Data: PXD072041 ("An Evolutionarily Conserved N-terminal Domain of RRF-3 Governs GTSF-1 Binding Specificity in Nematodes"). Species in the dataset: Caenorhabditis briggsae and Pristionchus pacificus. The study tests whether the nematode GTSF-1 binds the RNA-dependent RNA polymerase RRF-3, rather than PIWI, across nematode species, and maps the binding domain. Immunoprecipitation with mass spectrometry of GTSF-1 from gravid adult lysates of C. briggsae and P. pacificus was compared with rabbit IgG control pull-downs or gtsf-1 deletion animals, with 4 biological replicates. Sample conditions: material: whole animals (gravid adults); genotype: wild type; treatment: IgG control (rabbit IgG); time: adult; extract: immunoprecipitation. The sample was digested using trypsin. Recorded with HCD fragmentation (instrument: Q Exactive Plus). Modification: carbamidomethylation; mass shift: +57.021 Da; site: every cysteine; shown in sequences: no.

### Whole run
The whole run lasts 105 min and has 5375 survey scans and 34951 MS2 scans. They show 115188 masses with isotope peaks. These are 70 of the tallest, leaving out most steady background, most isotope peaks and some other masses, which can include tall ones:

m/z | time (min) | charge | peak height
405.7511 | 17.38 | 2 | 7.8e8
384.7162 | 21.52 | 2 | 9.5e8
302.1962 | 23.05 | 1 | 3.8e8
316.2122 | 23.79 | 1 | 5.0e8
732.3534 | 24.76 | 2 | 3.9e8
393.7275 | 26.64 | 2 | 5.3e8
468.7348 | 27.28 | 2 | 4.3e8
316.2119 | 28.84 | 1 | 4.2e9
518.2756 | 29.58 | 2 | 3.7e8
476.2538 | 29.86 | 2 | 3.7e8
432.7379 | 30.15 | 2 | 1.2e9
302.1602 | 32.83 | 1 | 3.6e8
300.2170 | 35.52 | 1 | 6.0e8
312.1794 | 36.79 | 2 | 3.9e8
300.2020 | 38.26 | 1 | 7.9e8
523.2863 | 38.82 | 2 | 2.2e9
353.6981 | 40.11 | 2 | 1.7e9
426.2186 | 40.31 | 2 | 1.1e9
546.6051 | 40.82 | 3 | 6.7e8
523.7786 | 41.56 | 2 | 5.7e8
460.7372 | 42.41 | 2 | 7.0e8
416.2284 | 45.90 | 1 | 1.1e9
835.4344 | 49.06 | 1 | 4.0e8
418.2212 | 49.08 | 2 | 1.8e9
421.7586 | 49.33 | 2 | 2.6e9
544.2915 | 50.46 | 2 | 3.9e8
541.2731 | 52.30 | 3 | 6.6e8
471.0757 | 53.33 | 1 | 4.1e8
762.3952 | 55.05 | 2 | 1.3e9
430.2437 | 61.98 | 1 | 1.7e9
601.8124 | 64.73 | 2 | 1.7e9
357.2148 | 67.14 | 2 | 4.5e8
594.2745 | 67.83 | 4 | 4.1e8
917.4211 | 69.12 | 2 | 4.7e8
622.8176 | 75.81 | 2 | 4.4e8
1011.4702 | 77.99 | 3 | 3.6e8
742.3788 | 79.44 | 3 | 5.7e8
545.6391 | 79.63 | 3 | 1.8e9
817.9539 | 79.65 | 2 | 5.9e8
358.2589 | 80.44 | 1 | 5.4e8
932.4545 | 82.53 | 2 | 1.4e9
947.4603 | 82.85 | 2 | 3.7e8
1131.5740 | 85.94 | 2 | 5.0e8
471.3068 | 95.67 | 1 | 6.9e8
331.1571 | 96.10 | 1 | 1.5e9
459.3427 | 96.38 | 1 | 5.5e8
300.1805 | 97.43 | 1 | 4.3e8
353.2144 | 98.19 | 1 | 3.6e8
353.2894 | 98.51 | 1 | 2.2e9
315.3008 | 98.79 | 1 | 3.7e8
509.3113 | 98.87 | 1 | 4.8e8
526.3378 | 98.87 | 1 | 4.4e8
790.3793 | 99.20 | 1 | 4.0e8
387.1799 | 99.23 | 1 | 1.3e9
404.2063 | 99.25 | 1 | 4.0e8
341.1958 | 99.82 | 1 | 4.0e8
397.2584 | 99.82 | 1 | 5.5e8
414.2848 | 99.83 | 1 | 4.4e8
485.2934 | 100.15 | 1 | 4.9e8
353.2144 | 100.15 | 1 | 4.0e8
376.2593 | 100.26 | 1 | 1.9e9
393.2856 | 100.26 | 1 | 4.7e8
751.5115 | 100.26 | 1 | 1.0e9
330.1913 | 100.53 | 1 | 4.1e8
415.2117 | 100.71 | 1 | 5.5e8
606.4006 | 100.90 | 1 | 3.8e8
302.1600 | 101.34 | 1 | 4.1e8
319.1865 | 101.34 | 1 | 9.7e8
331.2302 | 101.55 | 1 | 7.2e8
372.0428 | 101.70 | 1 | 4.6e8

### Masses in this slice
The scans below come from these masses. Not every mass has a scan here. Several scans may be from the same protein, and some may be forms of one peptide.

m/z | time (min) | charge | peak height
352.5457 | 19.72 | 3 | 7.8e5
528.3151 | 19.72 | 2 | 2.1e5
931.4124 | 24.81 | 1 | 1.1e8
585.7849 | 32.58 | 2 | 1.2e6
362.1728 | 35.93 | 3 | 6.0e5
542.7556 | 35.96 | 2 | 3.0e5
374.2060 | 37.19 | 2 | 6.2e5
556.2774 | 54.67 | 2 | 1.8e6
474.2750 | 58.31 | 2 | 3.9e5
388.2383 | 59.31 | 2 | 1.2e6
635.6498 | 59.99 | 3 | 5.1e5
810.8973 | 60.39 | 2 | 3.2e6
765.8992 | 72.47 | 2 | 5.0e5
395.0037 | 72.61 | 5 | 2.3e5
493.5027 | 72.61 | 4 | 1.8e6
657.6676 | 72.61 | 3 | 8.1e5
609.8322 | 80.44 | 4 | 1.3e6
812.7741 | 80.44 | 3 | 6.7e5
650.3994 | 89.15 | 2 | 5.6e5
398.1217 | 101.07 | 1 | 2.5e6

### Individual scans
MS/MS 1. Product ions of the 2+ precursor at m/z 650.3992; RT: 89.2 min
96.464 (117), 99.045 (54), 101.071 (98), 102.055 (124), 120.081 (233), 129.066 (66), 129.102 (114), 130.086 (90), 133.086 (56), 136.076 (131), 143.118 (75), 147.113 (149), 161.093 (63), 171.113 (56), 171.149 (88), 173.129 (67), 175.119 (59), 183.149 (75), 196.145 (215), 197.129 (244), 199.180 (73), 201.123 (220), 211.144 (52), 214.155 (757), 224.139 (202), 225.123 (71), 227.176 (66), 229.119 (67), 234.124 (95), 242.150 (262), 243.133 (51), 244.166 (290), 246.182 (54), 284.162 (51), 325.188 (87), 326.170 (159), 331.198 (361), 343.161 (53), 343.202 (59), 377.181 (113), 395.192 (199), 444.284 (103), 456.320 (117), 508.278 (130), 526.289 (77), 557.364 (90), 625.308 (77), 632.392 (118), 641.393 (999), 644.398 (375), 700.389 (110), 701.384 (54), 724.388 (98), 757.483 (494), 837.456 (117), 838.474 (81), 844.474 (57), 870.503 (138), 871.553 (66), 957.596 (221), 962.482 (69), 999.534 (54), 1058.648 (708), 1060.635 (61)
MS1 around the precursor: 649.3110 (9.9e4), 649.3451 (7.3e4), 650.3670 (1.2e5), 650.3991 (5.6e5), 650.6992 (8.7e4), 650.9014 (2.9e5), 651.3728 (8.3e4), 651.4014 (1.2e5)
Possible sequences: {"QITSLLSIISPK": "99%"}
From: Methionine--tRNA ligase, cytoplasmic (WBGene00276994, A0A2A6BYQ0, Pristionchus pacificus)
Labelled peaks: {"101.071": "a1", "129.102": "y1-H2O", "130.086": "y1-NH3", "147.113": "y1", "173.129": "int. SL-CO", "199.180": "int. LL-CO", "201.123": "int. SL", "214.155": "a2", "224.139": "b2-H2O", "225.123": "b2-NH3", "227.176": "int. LL", "242.150": "b2", "244.166": "y2", "325.188": "b3-H2O", "326.170": "b3-NH3", "331.198": "y3", "343.202": "b3", "444.284": "y4", "526.289": "b5-NH3", "557.364": "y5", "641.393": "precursor-H2O^2", "644.398": "y6", "757.483": "y7", "957.596": "y9", "1058.648": "y10"}

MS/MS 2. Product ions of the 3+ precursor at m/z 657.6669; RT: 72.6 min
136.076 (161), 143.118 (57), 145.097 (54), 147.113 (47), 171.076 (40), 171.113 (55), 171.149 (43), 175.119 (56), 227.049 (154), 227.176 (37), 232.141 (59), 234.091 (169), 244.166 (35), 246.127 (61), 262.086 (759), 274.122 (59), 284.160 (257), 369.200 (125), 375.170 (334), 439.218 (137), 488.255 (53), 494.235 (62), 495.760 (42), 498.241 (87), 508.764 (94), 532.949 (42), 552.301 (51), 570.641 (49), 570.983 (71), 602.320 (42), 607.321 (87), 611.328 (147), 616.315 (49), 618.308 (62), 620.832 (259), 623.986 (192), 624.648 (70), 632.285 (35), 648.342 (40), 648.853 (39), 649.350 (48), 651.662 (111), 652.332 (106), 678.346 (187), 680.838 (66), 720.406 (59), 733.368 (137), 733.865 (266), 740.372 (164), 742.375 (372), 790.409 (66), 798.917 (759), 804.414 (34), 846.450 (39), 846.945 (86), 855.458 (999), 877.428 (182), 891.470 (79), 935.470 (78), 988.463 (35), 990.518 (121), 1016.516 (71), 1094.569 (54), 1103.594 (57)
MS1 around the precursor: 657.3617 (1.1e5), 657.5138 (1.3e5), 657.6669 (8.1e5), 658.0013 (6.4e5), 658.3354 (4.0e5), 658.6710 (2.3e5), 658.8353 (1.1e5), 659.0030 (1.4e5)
Possible sequences: {"TCLIQDHLLHEIEHGR": "99%"}
From: Peptidase (WBGene00099287, A0A2A6BVJ8, Pristionchus pacificus)
Labelled peaks: {"175.119": "y1", "227.176": "int. LI", "232.141": "y2", "234.091": "a2", "246.127": "int. CL-CO", "262.086": "b2", "274.122": "int. CL", "369.200": "y3", "375.170": "b3", "439.218": "y7^2", "488.255": "b4", "494.235": "int. IQDH", "495.760": "y8^2", "498.241": "y4", "532.949": "y13^3", "552.301": "y9^2", "570.641": "y14^3", "611.328": "y5", "616.315": "b5", "620.832": "y10^2", "623.986": "y15^3", "651.662": "precursor-H2O^3", "678.346": "y11^2", "680.838": "b11^2", "733.368": "y12-H2O^2", "733.865": "y12-NH3^2", "740.372": "y6", "742.375": "y12^2", "790.409": "y13-NH3^2", "798.917": "y13^2", "846.450": "y14-H2O^2", "846.945": "y14-NH3^2", "855.458": "y14^2", "877.428": "y7", "935.470": "y15^2", "990.518": "y8", "1094.569": "b9", "1103.594": "y9"}

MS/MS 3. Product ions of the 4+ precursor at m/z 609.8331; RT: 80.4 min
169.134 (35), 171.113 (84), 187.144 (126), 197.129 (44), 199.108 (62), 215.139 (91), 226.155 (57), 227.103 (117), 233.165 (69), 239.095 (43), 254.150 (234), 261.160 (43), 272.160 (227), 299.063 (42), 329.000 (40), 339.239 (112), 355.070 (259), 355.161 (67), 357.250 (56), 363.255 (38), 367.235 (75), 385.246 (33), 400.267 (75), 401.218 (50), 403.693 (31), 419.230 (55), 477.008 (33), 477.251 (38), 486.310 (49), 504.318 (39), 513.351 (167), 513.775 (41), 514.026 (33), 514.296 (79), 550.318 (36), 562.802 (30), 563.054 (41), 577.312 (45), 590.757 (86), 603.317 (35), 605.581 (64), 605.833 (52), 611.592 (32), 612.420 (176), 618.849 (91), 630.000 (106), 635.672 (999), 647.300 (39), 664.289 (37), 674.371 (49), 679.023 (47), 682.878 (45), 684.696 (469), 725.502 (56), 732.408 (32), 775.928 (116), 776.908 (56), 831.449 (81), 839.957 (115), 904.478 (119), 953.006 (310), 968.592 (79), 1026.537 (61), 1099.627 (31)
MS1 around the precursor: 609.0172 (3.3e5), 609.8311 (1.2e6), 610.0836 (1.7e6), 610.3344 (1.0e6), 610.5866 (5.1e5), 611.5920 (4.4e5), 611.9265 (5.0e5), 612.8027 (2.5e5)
Possible sequences: {"LGTLFPEQSVQHMNEIVIKPR": "99%"}
From: Peptidase (WBGene00099287, A0A2A6BVJ8, Pristionchus pacificus)
Labelled peaks: {"171.113": "b2", "187.144": "int. TL-CO", "197.129": "int. TL-H2O", "199.108": "int. PE-CO", "215.139": "int. TL", "226.155": "int. KP", "227.103": "int. PE", "233.165": "int. LF-CO", "254.150": "b3-H2O", "261.160": "int. LF", "272.160": "b3", "339.239": "int. IKP", "355.161": "int. PEQ", "357.250": "a4", "363.255": "y6^2", "367.235": "b4-H2O", "385.246": "b4", "400.267": "y3", "419.230": "int. GTLF", "513.351": "y4", "550.318": "y9^2", "603.317": "y15^3", "605.581": "precursor-NH3^4", "605.833": "precursor-NH3^4+i", "612.420": "y5", "618.849": "y10^2", "635.672": "y16^3", "674.371": "y11-NH3^2", "682.878": "y11^2", "684.696": "y17^3", "725.502": "y6", "732.408": "y12^2", "775.928": "y13^2", "831.449": "y14-NH3^2", "839.957": "y14^2", "904.478": "y15^2", "953.006": "y16^2", "968.592": "y8", "1026.537": "y17^2", "1099.627": "y9"}

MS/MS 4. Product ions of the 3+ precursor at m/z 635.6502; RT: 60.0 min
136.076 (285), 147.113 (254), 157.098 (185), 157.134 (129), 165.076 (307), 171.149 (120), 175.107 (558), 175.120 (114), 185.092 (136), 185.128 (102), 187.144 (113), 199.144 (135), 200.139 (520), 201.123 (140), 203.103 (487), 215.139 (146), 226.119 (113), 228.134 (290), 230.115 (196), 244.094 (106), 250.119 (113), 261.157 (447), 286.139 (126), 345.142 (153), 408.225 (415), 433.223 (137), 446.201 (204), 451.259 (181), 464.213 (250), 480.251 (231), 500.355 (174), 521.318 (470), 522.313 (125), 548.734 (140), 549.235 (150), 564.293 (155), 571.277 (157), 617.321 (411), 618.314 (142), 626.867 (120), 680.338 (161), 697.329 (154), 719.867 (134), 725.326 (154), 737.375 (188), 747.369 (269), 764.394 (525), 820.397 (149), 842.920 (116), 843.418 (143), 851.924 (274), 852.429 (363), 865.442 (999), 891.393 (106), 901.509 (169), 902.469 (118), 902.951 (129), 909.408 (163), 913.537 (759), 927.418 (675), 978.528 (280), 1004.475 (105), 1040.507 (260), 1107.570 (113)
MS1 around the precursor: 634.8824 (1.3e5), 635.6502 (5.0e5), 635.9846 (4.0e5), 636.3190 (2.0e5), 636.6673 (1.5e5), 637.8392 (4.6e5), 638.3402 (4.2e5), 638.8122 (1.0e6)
Possible sequences: {"TTTQHQTEITQDIFNK": "99%"}
From: Methionine--tRNA ligase, cytoplasmic (WBGene00276994, A0A2A6BYQ0, Pristionchus pacificus)
Labelled peaks: {"147.113": "y1", "175.107": "a2", "185.092": "b2-H2O", "187.144": "int. IT-CO", "203.103": "b2", "215.139": "int. IT", "230.115": "int. TQ", "244.094": "int. QD", "261.157": "y2", "286.139": "b3-H2O", "345.142": "int. TQD", "408.225": "y3", "433.223": "y7^2", "464.213": "b8^2", "571.277": "b10^2", "697.329": "b6", "737.375": "y12^2", "747.369": "y6-NH3", "764.394": "y6", "842.920": "y14-H2O^2", "843.418": "y14-NH3^2", "851.924": "y14^2", "852.429": "y14^2+i", "865.442": "y7", "909.408": "b8-H2O", "927.418": "b8", "978.528": "y8", "1040.507": "b9", "1107.570": "y9"}

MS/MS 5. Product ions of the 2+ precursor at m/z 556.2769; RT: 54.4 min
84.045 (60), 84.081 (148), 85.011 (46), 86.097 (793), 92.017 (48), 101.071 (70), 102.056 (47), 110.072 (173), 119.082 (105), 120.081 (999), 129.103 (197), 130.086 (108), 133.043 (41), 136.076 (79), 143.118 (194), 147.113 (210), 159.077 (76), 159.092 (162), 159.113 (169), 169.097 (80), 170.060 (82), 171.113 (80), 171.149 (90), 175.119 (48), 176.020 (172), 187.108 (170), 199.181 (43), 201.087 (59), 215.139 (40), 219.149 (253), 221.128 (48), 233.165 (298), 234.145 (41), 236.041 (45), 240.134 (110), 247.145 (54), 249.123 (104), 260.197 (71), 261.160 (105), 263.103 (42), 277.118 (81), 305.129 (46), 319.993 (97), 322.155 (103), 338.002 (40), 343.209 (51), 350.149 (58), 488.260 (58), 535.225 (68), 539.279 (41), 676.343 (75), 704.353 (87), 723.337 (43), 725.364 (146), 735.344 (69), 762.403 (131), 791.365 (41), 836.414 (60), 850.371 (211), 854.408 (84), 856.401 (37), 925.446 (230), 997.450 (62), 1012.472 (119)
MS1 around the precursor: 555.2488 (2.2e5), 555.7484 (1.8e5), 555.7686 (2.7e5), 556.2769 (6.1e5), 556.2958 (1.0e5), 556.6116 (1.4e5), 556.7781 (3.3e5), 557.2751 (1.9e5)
Possible sequences: {"VSAEGYATWK": "99%"}
From: Methionine--tRNA ligase, cytoplasmic (WBGene00276994, A0A2A6BYQ0, Pristionchus pacificus)
Labelled peaks: {"84.045": "imm(E-H2O)", "84.081": "imm(K-NH3)", "102.056": "imm(E)", "129.103": "y1-H2O", "130.086": "y1-NH3", "136.076": "imm(Y)", "147.113": "y1", "159.092": "imm(W)", "159.113": "a2", "169.097": "b2-H2O", "187.108": "b2", "240.134": "b3-H2O", "725.364": "y6", "854.408": "y7", "925.446": "y8", "1012.472": "y9"}

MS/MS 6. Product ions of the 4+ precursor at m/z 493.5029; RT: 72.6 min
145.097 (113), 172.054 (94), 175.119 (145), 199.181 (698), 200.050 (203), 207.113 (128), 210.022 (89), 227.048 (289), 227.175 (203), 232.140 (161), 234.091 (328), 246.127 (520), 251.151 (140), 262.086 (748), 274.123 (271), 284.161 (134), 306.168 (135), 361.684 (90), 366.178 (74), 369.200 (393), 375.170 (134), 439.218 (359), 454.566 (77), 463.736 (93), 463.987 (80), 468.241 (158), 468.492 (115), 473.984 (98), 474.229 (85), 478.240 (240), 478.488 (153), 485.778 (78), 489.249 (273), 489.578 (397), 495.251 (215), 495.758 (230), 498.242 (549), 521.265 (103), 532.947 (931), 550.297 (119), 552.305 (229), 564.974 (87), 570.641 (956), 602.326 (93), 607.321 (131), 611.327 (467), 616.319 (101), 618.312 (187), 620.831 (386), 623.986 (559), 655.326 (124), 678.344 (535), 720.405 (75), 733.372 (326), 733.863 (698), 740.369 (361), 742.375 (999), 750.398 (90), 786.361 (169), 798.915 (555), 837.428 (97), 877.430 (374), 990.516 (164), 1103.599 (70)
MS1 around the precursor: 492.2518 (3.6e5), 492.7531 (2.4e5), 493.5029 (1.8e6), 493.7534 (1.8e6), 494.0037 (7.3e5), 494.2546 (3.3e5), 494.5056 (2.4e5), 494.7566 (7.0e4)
Same neutral mass as scan 2, in a different charge state and at about the same time. Shared peaks include that scan's y9^2, y10^2, y11^2, y12^2, y13^2, y13^3, y14^3 and y15^3.
Possible sequences: {"TCLIQDHLLHEIEHGR": "99%"}
From: Peptidase (WBGene00099287, A0A2A6BVJ8, Pristionchus pacificus)
Labelled peaks: {"175.119": "y1", "199.181": "int. LI-CO", "227.175": "int. LI", "232.140": "y2", "234.091": "a2", "246.127": "int. CL-CO", "251.151": "int. HL", "262.086": "b2", "274.123": "int. CL", "306.168": "y5^2", "361.684": "y6-H2O^2", "366.178": "int. DHL", "369.200": "y3", "375.170": "b3", "439.218": "y7^2", "468.241": "y15^4", "468.492": "y15^4+i", "489.249": "precursor-NH3^4", "495.251": "y12^3", "495.758": "y8^2", "498.242": "y4", "532.947": "y13^3", "552.305": "y9^2", "570.641": "y14^3", "611.327": "y5", "616.319": "b5", "620.831": "y10^2", "623.986": "y15^3", "678.344": "y11^2", "733.372": "y12-H2O^2", "733.863": "y12-NH3^2", "740.369": "y6", "742.375": "y12^2", "798.915": "y13^2", "877.430": "y7", "990.516": "y8", "1103.599": "y9"}

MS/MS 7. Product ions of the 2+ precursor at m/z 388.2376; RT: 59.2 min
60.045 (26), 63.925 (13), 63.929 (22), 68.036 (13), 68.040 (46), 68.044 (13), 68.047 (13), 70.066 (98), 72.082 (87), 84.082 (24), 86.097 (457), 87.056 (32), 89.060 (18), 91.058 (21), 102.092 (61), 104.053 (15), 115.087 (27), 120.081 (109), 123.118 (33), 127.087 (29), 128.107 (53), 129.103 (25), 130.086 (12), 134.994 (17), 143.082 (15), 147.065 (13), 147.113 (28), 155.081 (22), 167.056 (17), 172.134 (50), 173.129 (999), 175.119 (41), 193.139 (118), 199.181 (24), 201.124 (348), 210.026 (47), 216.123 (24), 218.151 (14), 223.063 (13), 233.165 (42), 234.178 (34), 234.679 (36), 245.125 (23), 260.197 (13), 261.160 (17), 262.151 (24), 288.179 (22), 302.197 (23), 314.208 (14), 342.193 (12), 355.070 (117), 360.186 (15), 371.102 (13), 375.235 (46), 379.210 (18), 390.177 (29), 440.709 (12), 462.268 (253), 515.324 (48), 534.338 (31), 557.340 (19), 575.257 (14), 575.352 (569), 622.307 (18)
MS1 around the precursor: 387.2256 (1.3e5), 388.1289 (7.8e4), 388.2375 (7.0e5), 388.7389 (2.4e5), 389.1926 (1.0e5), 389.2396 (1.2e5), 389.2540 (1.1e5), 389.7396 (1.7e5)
Possible sequences: {"SILSLSR": "90%"}
From: Methionine--tRNA ligase, cytoplasmic (WBGene00276994, A0A2A6BYQ0, Pristionchus pacificus)
Labelled peaks: {"60.045": "a1", "86.097": "imm(L/I)", "173.129": "a2", "175.119": "y1", "201.124": "b2", "245.125": "y2-NH3", "262.151": "y2", "288.179": "y5^2", "314.208": "b3", "375.235": "y3", "462.268": "y4", "557.340": "y5-H2O", "575.352": "y5"}

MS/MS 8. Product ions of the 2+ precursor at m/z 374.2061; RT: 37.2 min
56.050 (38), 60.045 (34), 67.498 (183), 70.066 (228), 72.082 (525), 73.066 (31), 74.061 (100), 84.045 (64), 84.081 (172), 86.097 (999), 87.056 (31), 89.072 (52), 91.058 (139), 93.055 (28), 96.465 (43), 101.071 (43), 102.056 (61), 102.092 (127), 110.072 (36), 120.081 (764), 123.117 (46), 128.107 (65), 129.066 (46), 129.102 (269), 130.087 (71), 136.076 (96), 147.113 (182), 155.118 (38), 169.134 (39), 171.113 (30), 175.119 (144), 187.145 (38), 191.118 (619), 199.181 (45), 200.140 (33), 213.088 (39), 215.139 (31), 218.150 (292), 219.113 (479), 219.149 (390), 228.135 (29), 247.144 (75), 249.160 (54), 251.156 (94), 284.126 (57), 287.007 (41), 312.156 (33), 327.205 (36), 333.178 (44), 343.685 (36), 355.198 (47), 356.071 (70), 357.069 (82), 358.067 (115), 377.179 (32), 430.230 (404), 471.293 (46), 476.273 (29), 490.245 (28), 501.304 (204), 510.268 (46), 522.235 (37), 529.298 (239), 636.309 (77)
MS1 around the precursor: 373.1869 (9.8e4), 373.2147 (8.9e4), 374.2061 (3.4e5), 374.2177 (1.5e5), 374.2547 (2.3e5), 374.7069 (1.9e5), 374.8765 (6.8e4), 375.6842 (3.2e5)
Possible sequences: {"AFVPDAK": "98%"}
From: Protein-lysine N-methyltransferase WBGene00092317 (WBGene00092317, A0A2A6CDI3, Pristionchus pacificus)
Labelled peaks: {"70.066": "imm(P)", "72.082": "imm(V)", "84.081": "imm(K-NH3)", "120.081": "imm(F)", "129.102": "y1-H2O", "130.087": "y1-NH3", "147.113": "y1", "191.118": "a2", "200.140": "y2-H2O", "213.088": "int. PD", "218.150": "y2", "219.113": "b2", "219.149": "int. FV-CO", "247.144": "int. FV", "284.126": "int. PDA", "312.156": "int. VPD", "333.178": "y3", "430.230": "y4", "529.298": "y5"}

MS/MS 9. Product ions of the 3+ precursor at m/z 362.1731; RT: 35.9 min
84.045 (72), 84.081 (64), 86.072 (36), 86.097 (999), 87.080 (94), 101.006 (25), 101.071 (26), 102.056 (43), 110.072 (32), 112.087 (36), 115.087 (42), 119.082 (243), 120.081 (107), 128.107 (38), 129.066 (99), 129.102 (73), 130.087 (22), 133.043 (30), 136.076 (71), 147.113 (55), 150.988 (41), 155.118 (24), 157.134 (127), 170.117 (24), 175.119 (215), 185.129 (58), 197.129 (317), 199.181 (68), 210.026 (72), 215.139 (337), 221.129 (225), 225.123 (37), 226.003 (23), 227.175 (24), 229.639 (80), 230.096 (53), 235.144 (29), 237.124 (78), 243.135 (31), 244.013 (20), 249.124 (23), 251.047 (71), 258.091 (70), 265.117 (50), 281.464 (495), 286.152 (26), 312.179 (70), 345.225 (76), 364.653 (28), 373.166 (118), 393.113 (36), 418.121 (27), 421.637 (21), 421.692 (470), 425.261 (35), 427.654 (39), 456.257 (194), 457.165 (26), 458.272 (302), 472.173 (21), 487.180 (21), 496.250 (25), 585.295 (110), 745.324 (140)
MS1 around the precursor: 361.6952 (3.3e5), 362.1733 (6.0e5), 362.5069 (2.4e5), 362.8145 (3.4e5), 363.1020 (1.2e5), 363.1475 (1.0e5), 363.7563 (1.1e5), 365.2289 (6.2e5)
Possible sequences: {"EIPCCLHR": "99%"}
From: Peptidase (WBGene00099287, A0A2A6BVJ8, Pristionchus pacificus)
Labelled peaks: {"84.045": "imm(E-H2O)", "86.097": "imm(L/I)", "102.056": "a1", "110.072": "imm(H)", "112.087": "imm(R-NH3)", "133.043": "imm(C(cam))", "175.119": "y1", "215.139": "a2", "225.123": "b2-H2O", "230.096": "int. PC-CO", "243.135": "b2", "258.091": "int. PC", "281.464": "y6^3", "312.179": "y2", "364.653": "y5-NH3^2", "373.166": "y5^2", "418.121": "int. PCC", "421.692": "y6^2", "425.261": "y3", "585.295": "y4", "745.324": "y5"}

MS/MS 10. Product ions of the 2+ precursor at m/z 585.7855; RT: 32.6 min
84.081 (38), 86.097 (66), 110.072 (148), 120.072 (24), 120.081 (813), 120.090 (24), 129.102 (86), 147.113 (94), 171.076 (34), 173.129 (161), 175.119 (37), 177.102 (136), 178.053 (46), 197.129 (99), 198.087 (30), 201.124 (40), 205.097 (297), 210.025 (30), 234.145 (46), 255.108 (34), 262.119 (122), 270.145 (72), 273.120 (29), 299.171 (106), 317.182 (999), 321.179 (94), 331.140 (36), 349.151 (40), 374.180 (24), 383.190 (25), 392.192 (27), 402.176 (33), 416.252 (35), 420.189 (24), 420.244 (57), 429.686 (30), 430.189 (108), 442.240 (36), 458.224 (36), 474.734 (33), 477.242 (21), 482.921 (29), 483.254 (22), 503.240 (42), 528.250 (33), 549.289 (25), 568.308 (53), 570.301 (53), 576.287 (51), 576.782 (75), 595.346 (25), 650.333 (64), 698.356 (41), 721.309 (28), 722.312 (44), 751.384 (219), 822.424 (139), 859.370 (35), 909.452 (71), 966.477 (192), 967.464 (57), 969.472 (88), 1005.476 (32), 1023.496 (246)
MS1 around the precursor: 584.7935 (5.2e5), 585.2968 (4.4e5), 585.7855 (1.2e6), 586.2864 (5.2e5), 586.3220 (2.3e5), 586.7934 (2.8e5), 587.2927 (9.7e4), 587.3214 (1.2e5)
Possible sequences: {"FGGSATTEVSSK": "99%"}
From: Methionine--tRNA ligase, cytoplasmic (WBGene00276994, A0A2A6BYQ0, Pristionchus pacificus)
Labelled peaks: {"84.081": "imm(K-NH3)", "120.081": "imm(F)", "129.102": "y1-H2O", "147.113": "y1", "177.102": "a2", "205.097": "b2", "234.145": "y2", "262.119": "b3", "273.120": "int. GGSA", "321.179": "y3", "331.140": "b4-H2O", "349.151": "b4", "392.192": "a5", "402.176": "b5-H2O", "420.189": "b5", "420.244": "y4", "474.734": "y10-H2O^2", "549.289": "y5", "576.782": "precursor-H2O^2", "650.333": "y6", "751.384": "y7", "822.424": "y8", "909.452": "y9", "966.477": "y10", "1005.476": "y11-H2O", "1023.496": "y11"}

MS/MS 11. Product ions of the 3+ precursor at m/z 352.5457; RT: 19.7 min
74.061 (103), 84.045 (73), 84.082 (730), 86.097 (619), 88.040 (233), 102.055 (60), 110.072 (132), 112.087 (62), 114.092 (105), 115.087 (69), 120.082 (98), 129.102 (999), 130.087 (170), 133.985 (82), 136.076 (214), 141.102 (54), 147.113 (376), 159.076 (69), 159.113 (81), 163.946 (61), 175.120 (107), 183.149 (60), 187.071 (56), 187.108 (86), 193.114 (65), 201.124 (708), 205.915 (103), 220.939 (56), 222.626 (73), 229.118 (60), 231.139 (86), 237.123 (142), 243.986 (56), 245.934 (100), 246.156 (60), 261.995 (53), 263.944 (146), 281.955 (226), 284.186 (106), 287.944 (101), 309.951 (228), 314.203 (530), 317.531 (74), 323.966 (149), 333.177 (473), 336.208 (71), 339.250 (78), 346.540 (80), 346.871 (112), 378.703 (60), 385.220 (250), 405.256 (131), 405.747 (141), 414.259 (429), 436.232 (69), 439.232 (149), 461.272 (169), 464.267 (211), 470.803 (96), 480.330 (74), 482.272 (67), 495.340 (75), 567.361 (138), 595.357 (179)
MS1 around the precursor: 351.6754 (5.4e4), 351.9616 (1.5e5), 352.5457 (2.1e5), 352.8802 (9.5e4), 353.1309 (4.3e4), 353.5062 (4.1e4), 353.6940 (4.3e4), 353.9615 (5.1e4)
Possible sequences: {"DIRPIKGEK": "99%"}
From: Methionine--tRNA ligase, cytoplasmic (WBGene00276994, A0A2A6BYQ0, Pristionchus pacificus)
Labelled peaks: {"74.061": "y1^2", "84.045": "imm(E-H2O)", "84.082": "imm(K-NH3)", "86.097": "imm(L/I)", "88.040": "a1", "102.055": "imm(E)", "112.087": "imm(R-NH3)", "129.102": "y1-H2O", "130.087": "y1-NH3", "147.113": "y1", "159.076": "int. GE-CO", "187.071": "int. GE", "193.114": "b3^2", "201.124": "a2", "222.626": "y4-NH3^2", "229.118": "b2", "231.139": "y4^2", "314.203": "y8^3", "333.177": "y3", "336.208": "y6^2", "346.540": "precursor-H2O^3", "346.871": "precursor-NH3^3", "385.220": "b3", "405.256": "y7-H2O^2", "405.747": "y7-NH3^2", "414.259": "y7^2", "461.272": "y4", "464.267": "b4-H2O", "470.803": "y8^2", "480.330": "int. IRPI", "482.272": "b4", "495.340": "int. RPIK", "567.361": "a5", "595.357": "b5"}

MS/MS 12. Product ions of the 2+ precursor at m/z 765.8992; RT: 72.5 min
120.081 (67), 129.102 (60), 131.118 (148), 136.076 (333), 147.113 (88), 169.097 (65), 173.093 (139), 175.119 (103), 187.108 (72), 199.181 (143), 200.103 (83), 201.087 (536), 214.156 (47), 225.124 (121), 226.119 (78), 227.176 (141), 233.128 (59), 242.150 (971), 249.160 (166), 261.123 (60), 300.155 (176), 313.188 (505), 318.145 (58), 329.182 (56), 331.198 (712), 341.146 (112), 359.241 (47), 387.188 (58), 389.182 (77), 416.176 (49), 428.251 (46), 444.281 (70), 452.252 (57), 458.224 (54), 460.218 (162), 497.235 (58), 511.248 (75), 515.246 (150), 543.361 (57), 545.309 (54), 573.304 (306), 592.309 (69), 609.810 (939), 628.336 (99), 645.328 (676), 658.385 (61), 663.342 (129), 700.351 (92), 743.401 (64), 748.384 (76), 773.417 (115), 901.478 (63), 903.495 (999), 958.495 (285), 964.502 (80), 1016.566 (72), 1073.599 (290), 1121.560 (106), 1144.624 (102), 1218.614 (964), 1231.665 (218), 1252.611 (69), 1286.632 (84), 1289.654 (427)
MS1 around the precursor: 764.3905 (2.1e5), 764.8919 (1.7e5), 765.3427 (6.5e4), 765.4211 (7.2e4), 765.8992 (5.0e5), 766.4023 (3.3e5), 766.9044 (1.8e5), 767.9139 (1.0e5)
Possible sequences: {"IQAPYGQDDALAIR": "99%"}
From: Protein-lysine N-methyltransferase WBGene00092317 (WBGene00092317, A0A2A6CDI3, Pristionchus pacificus)
Labelled peaks: {"136.076": "imm(Y)", "169.097": "int. AP", "175.119": "y1", "200.103": "int. QA", "214.156": "a2", "225.124": "b2-NH3", "233.128": "int. PY-CO", "242.150": "b2", "261.123": "int. PY", "300.155": "int. DAL", "313.188": "b3", "318.145": "int. PYG", "359.241": "y3", "389.182": "int. APYG", "460.218": "int. QAPY", "543.361": "y5", "545.309": "a5", "573.304": "b5", "609.810": "y11^2", "645.328": "y12^2", "658.385": "y6", "700.351": "y13-H2O^2", "773.417": "y7", "901.478": "y8", "958.495": "y9", "1121.560": "y10", "1218.614": "y11", "1289.654": "y12"}

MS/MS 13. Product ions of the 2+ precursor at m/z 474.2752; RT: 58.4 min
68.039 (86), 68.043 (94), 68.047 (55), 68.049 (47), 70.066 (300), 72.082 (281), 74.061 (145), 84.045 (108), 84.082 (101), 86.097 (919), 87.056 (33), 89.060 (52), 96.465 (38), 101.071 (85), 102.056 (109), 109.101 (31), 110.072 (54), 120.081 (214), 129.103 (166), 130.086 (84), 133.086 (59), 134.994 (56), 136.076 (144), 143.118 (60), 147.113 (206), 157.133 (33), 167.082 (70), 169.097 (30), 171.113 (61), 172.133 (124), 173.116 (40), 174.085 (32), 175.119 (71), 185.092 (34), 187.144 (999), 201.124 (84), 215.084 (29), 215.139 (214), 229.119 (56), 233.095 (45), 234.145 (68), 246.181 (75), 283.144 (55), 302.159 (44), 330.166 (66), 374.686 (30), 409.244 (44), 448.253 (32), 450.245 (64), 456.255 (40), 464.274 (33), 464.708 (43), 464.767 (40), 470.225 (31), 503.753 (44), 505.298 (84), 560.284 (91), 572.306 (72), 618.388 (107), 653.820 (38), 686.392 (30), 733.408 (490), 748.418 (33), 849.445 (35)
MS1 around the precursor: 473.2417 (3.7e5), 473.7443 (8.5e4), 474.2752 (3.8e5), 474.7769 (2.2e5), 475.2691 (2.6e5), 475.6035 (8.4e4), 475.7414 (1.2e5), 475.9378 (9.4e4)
Possible sequences: {"TLDLSTAVK": "99%"}
From: Protein-lysine N-methyltransferase WBGene00092317 (WBGene00092317, A0A2A6CDI3, Pristionchus pacificus)
Labelled peaks: {"72.082": "imm(V)", "74.061": "a1", "84.082": "imm(K-NH3)", "86.097": "imm(L/I)", "129.103": "y1-H2O", "130.086": "y1-NH3", "143.118": "int. AV-CO", "147.113": "y1", "171.113": "int. AV", "187.144": "a2", "201.124": "y4-NH3^2", "215.139": "b2", "229.119": "int. LD", "246.181": "y2", "330.166": "b3", "505.298": "y5", "618.388": "y6", "733.408": "y7"}

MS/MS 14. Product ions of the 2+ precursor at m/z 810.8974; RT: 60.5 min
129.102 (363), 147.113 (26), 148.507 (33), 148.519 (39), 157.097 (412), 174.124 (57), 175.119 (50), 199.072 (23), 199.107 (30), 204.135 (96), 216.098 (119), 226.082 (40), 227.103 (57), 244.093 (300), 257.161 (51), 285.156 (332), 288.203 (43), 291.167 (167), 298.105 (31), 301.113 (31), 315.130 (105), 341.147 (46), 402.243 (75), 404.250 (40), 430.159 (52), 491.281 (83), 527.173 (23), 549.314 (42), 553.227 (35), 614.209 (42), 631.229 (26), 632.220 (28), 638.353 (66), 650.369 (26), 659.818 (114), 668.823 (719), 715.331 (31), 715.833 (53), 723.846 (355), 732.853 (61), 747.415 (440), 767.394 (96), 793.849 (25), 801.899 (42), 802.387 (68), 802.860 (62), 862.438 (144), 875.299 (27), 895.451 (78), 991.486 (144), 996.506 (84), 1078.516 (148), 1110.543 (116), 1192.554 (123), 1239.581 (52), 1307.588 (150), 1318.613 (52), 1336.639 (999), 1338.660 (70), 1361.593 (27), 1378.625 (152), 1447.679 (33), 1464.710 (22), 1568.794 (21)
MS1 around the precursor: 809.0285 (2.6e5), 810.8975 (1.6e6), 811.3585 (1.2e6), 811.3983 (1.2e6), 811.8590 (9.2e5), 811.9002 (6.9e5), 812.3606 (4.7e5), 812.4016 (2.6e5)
Possible sequences: {"GVQPENTQEFSLSGK": "99%"}
From: Peptidase (WBGene00099287, A0A2A6BVJ8, Pristionchus pacificus)
Labelled peaks: {"129.102": "a2", "147.113": "y1", "157.097": "b2", "199.107": "int. PE-CO", "204.135": "y2", "216.098": "int. NT", "226.082": "int. EN-H2O", "227.103": "int. PE", "244.093": "int. EN", "257.161": "a3", "285.156": "b3", "291.167": "y3", "341.147": "int. PEN", "404.250": "y4", "491.281": "y5", "638.353": "y6", "659.818": "y12-H2O^2", "668.823": "y12^2", "723.846": "y13-H2O^2", "732.853": "y13^2", "767.394": "y7", "801.899": "precursor-H2O^2", "802.387": "precursor-NH3^2", "895.451": "y8", "996.506": "y9", "1110.543": "y10", "1239.581": "y11", "1336.639": "y12", "1447.679": "y13-NH3", "1464.710": "y13"}

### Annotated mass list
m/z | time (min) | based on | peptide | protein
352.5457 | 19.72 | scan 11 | DIRPIKGEK | Methionine--tRNA ligase, cytoplasmic (A0A2A6BYQ0)
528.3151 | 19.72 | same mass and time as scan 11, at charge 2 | DIRPIKGEK | Methionine--tRNA ligase, cytoplasmic (A0A2A6BYQ0)
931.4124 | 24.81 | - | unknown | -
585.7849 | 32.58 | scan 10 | FGGSATTEVSSK | Methionine--tRNA ligase, cytoplasmic (A0A2A6BYQ0)
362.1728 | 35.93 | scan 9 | EIPCCLHR | Peptidase (A0A2A6BVJ8)
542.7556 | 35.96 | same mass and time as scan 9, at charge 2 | EIPCCLHR | Peptidase (A0A2A6BVJ8)
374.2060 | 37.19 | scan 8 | AFVPDAK | Protein-lysine N-methyltransferase WBGene00092317 (A0A2A6CDI3)
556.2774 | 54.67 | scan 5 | VSAEGYATWK | Methionine--tRNA ligase, cytoplasmic (A0A2A6BYQ0)
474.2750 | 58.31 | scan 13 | TLDLSTAVK | Protein-lysine N-methyltransferase WBGene00092317 (A0A2A6CDI3)
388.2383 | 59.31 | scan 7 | SILSLSR | Methionine--tRNA ligase, cytoplasmic (A0A2A6BYQ0)
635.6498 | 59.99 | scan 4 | TTTQHQTEITQDIFNK | Methionine--tRNA ligase, cytoplasmic (A0A2A6BYQ0)
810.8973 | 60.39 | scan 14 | GVQPENTQEFSLSGK | Peptidase (A0A2A6BVJ8)
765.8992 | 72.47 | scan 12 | IQAPYGQDDALAIR | Protein-lysine N-methyltransferase WBGene00092317 (A0A2A6CDI3)
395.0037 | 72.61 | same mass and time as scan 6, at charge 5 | TCLIQDHLLHEIEHGR | Peptidase (A0A2A6BVJ8)
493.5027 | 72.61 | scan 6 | TCLIQDHLLHEIEHGR | Peptidase (A0A2A6BVJ8)
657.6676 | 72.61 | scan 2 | TCLIQDHLLHEIEHGR | Peptidase (A0A2A6BVJ8)
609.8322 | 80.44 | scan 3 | LGTLFPEQSVQHMNEIVIKPR | Peptidase (A0A2A6BVJ8)
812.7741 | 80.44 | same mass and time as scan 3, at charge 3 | LGTLFPEQSVQHMNEIVIKPR | Peptidase (A0A2A6BVJ8)
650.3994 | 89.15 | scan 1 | QITSLLSIISPK | Methionine--tRNA ligase, cytoplasmic (A0A2A6BYQ0)
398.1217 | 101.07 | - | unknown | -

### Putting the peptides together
- Scans 1, 4, 5, 7, 10 and 11: 6 peptides of Methionine--tRNA ligase, cytoplasmic (WBGene00276994, A0A2A6BYQ0, Pristionchus pacificus). These scans cover residues 663-671, 764-779, 1116-1122, 1224-1235, 1272-1283 and 1518-1527 of its 2140 residues.
- Scans 2, 3, 6, 9 and 14: 4 peptides of Peptidase (WBGene00099287, A0A2A6BVJ8, Pristionchus pacificus). These scans cover residues 31-38, 78-92, 127-142 and 166-186 of its 458 residues.
- Scans 8, 12 and 13: 3 peptides of Protein-lysine N-methyltransferase WBGene00092317 (WBGene00092317, A0A2A6CDI3, Pristionchus pacificus). These scans cover residues 163-171, 185-198 and 217-223 of its 450 residues.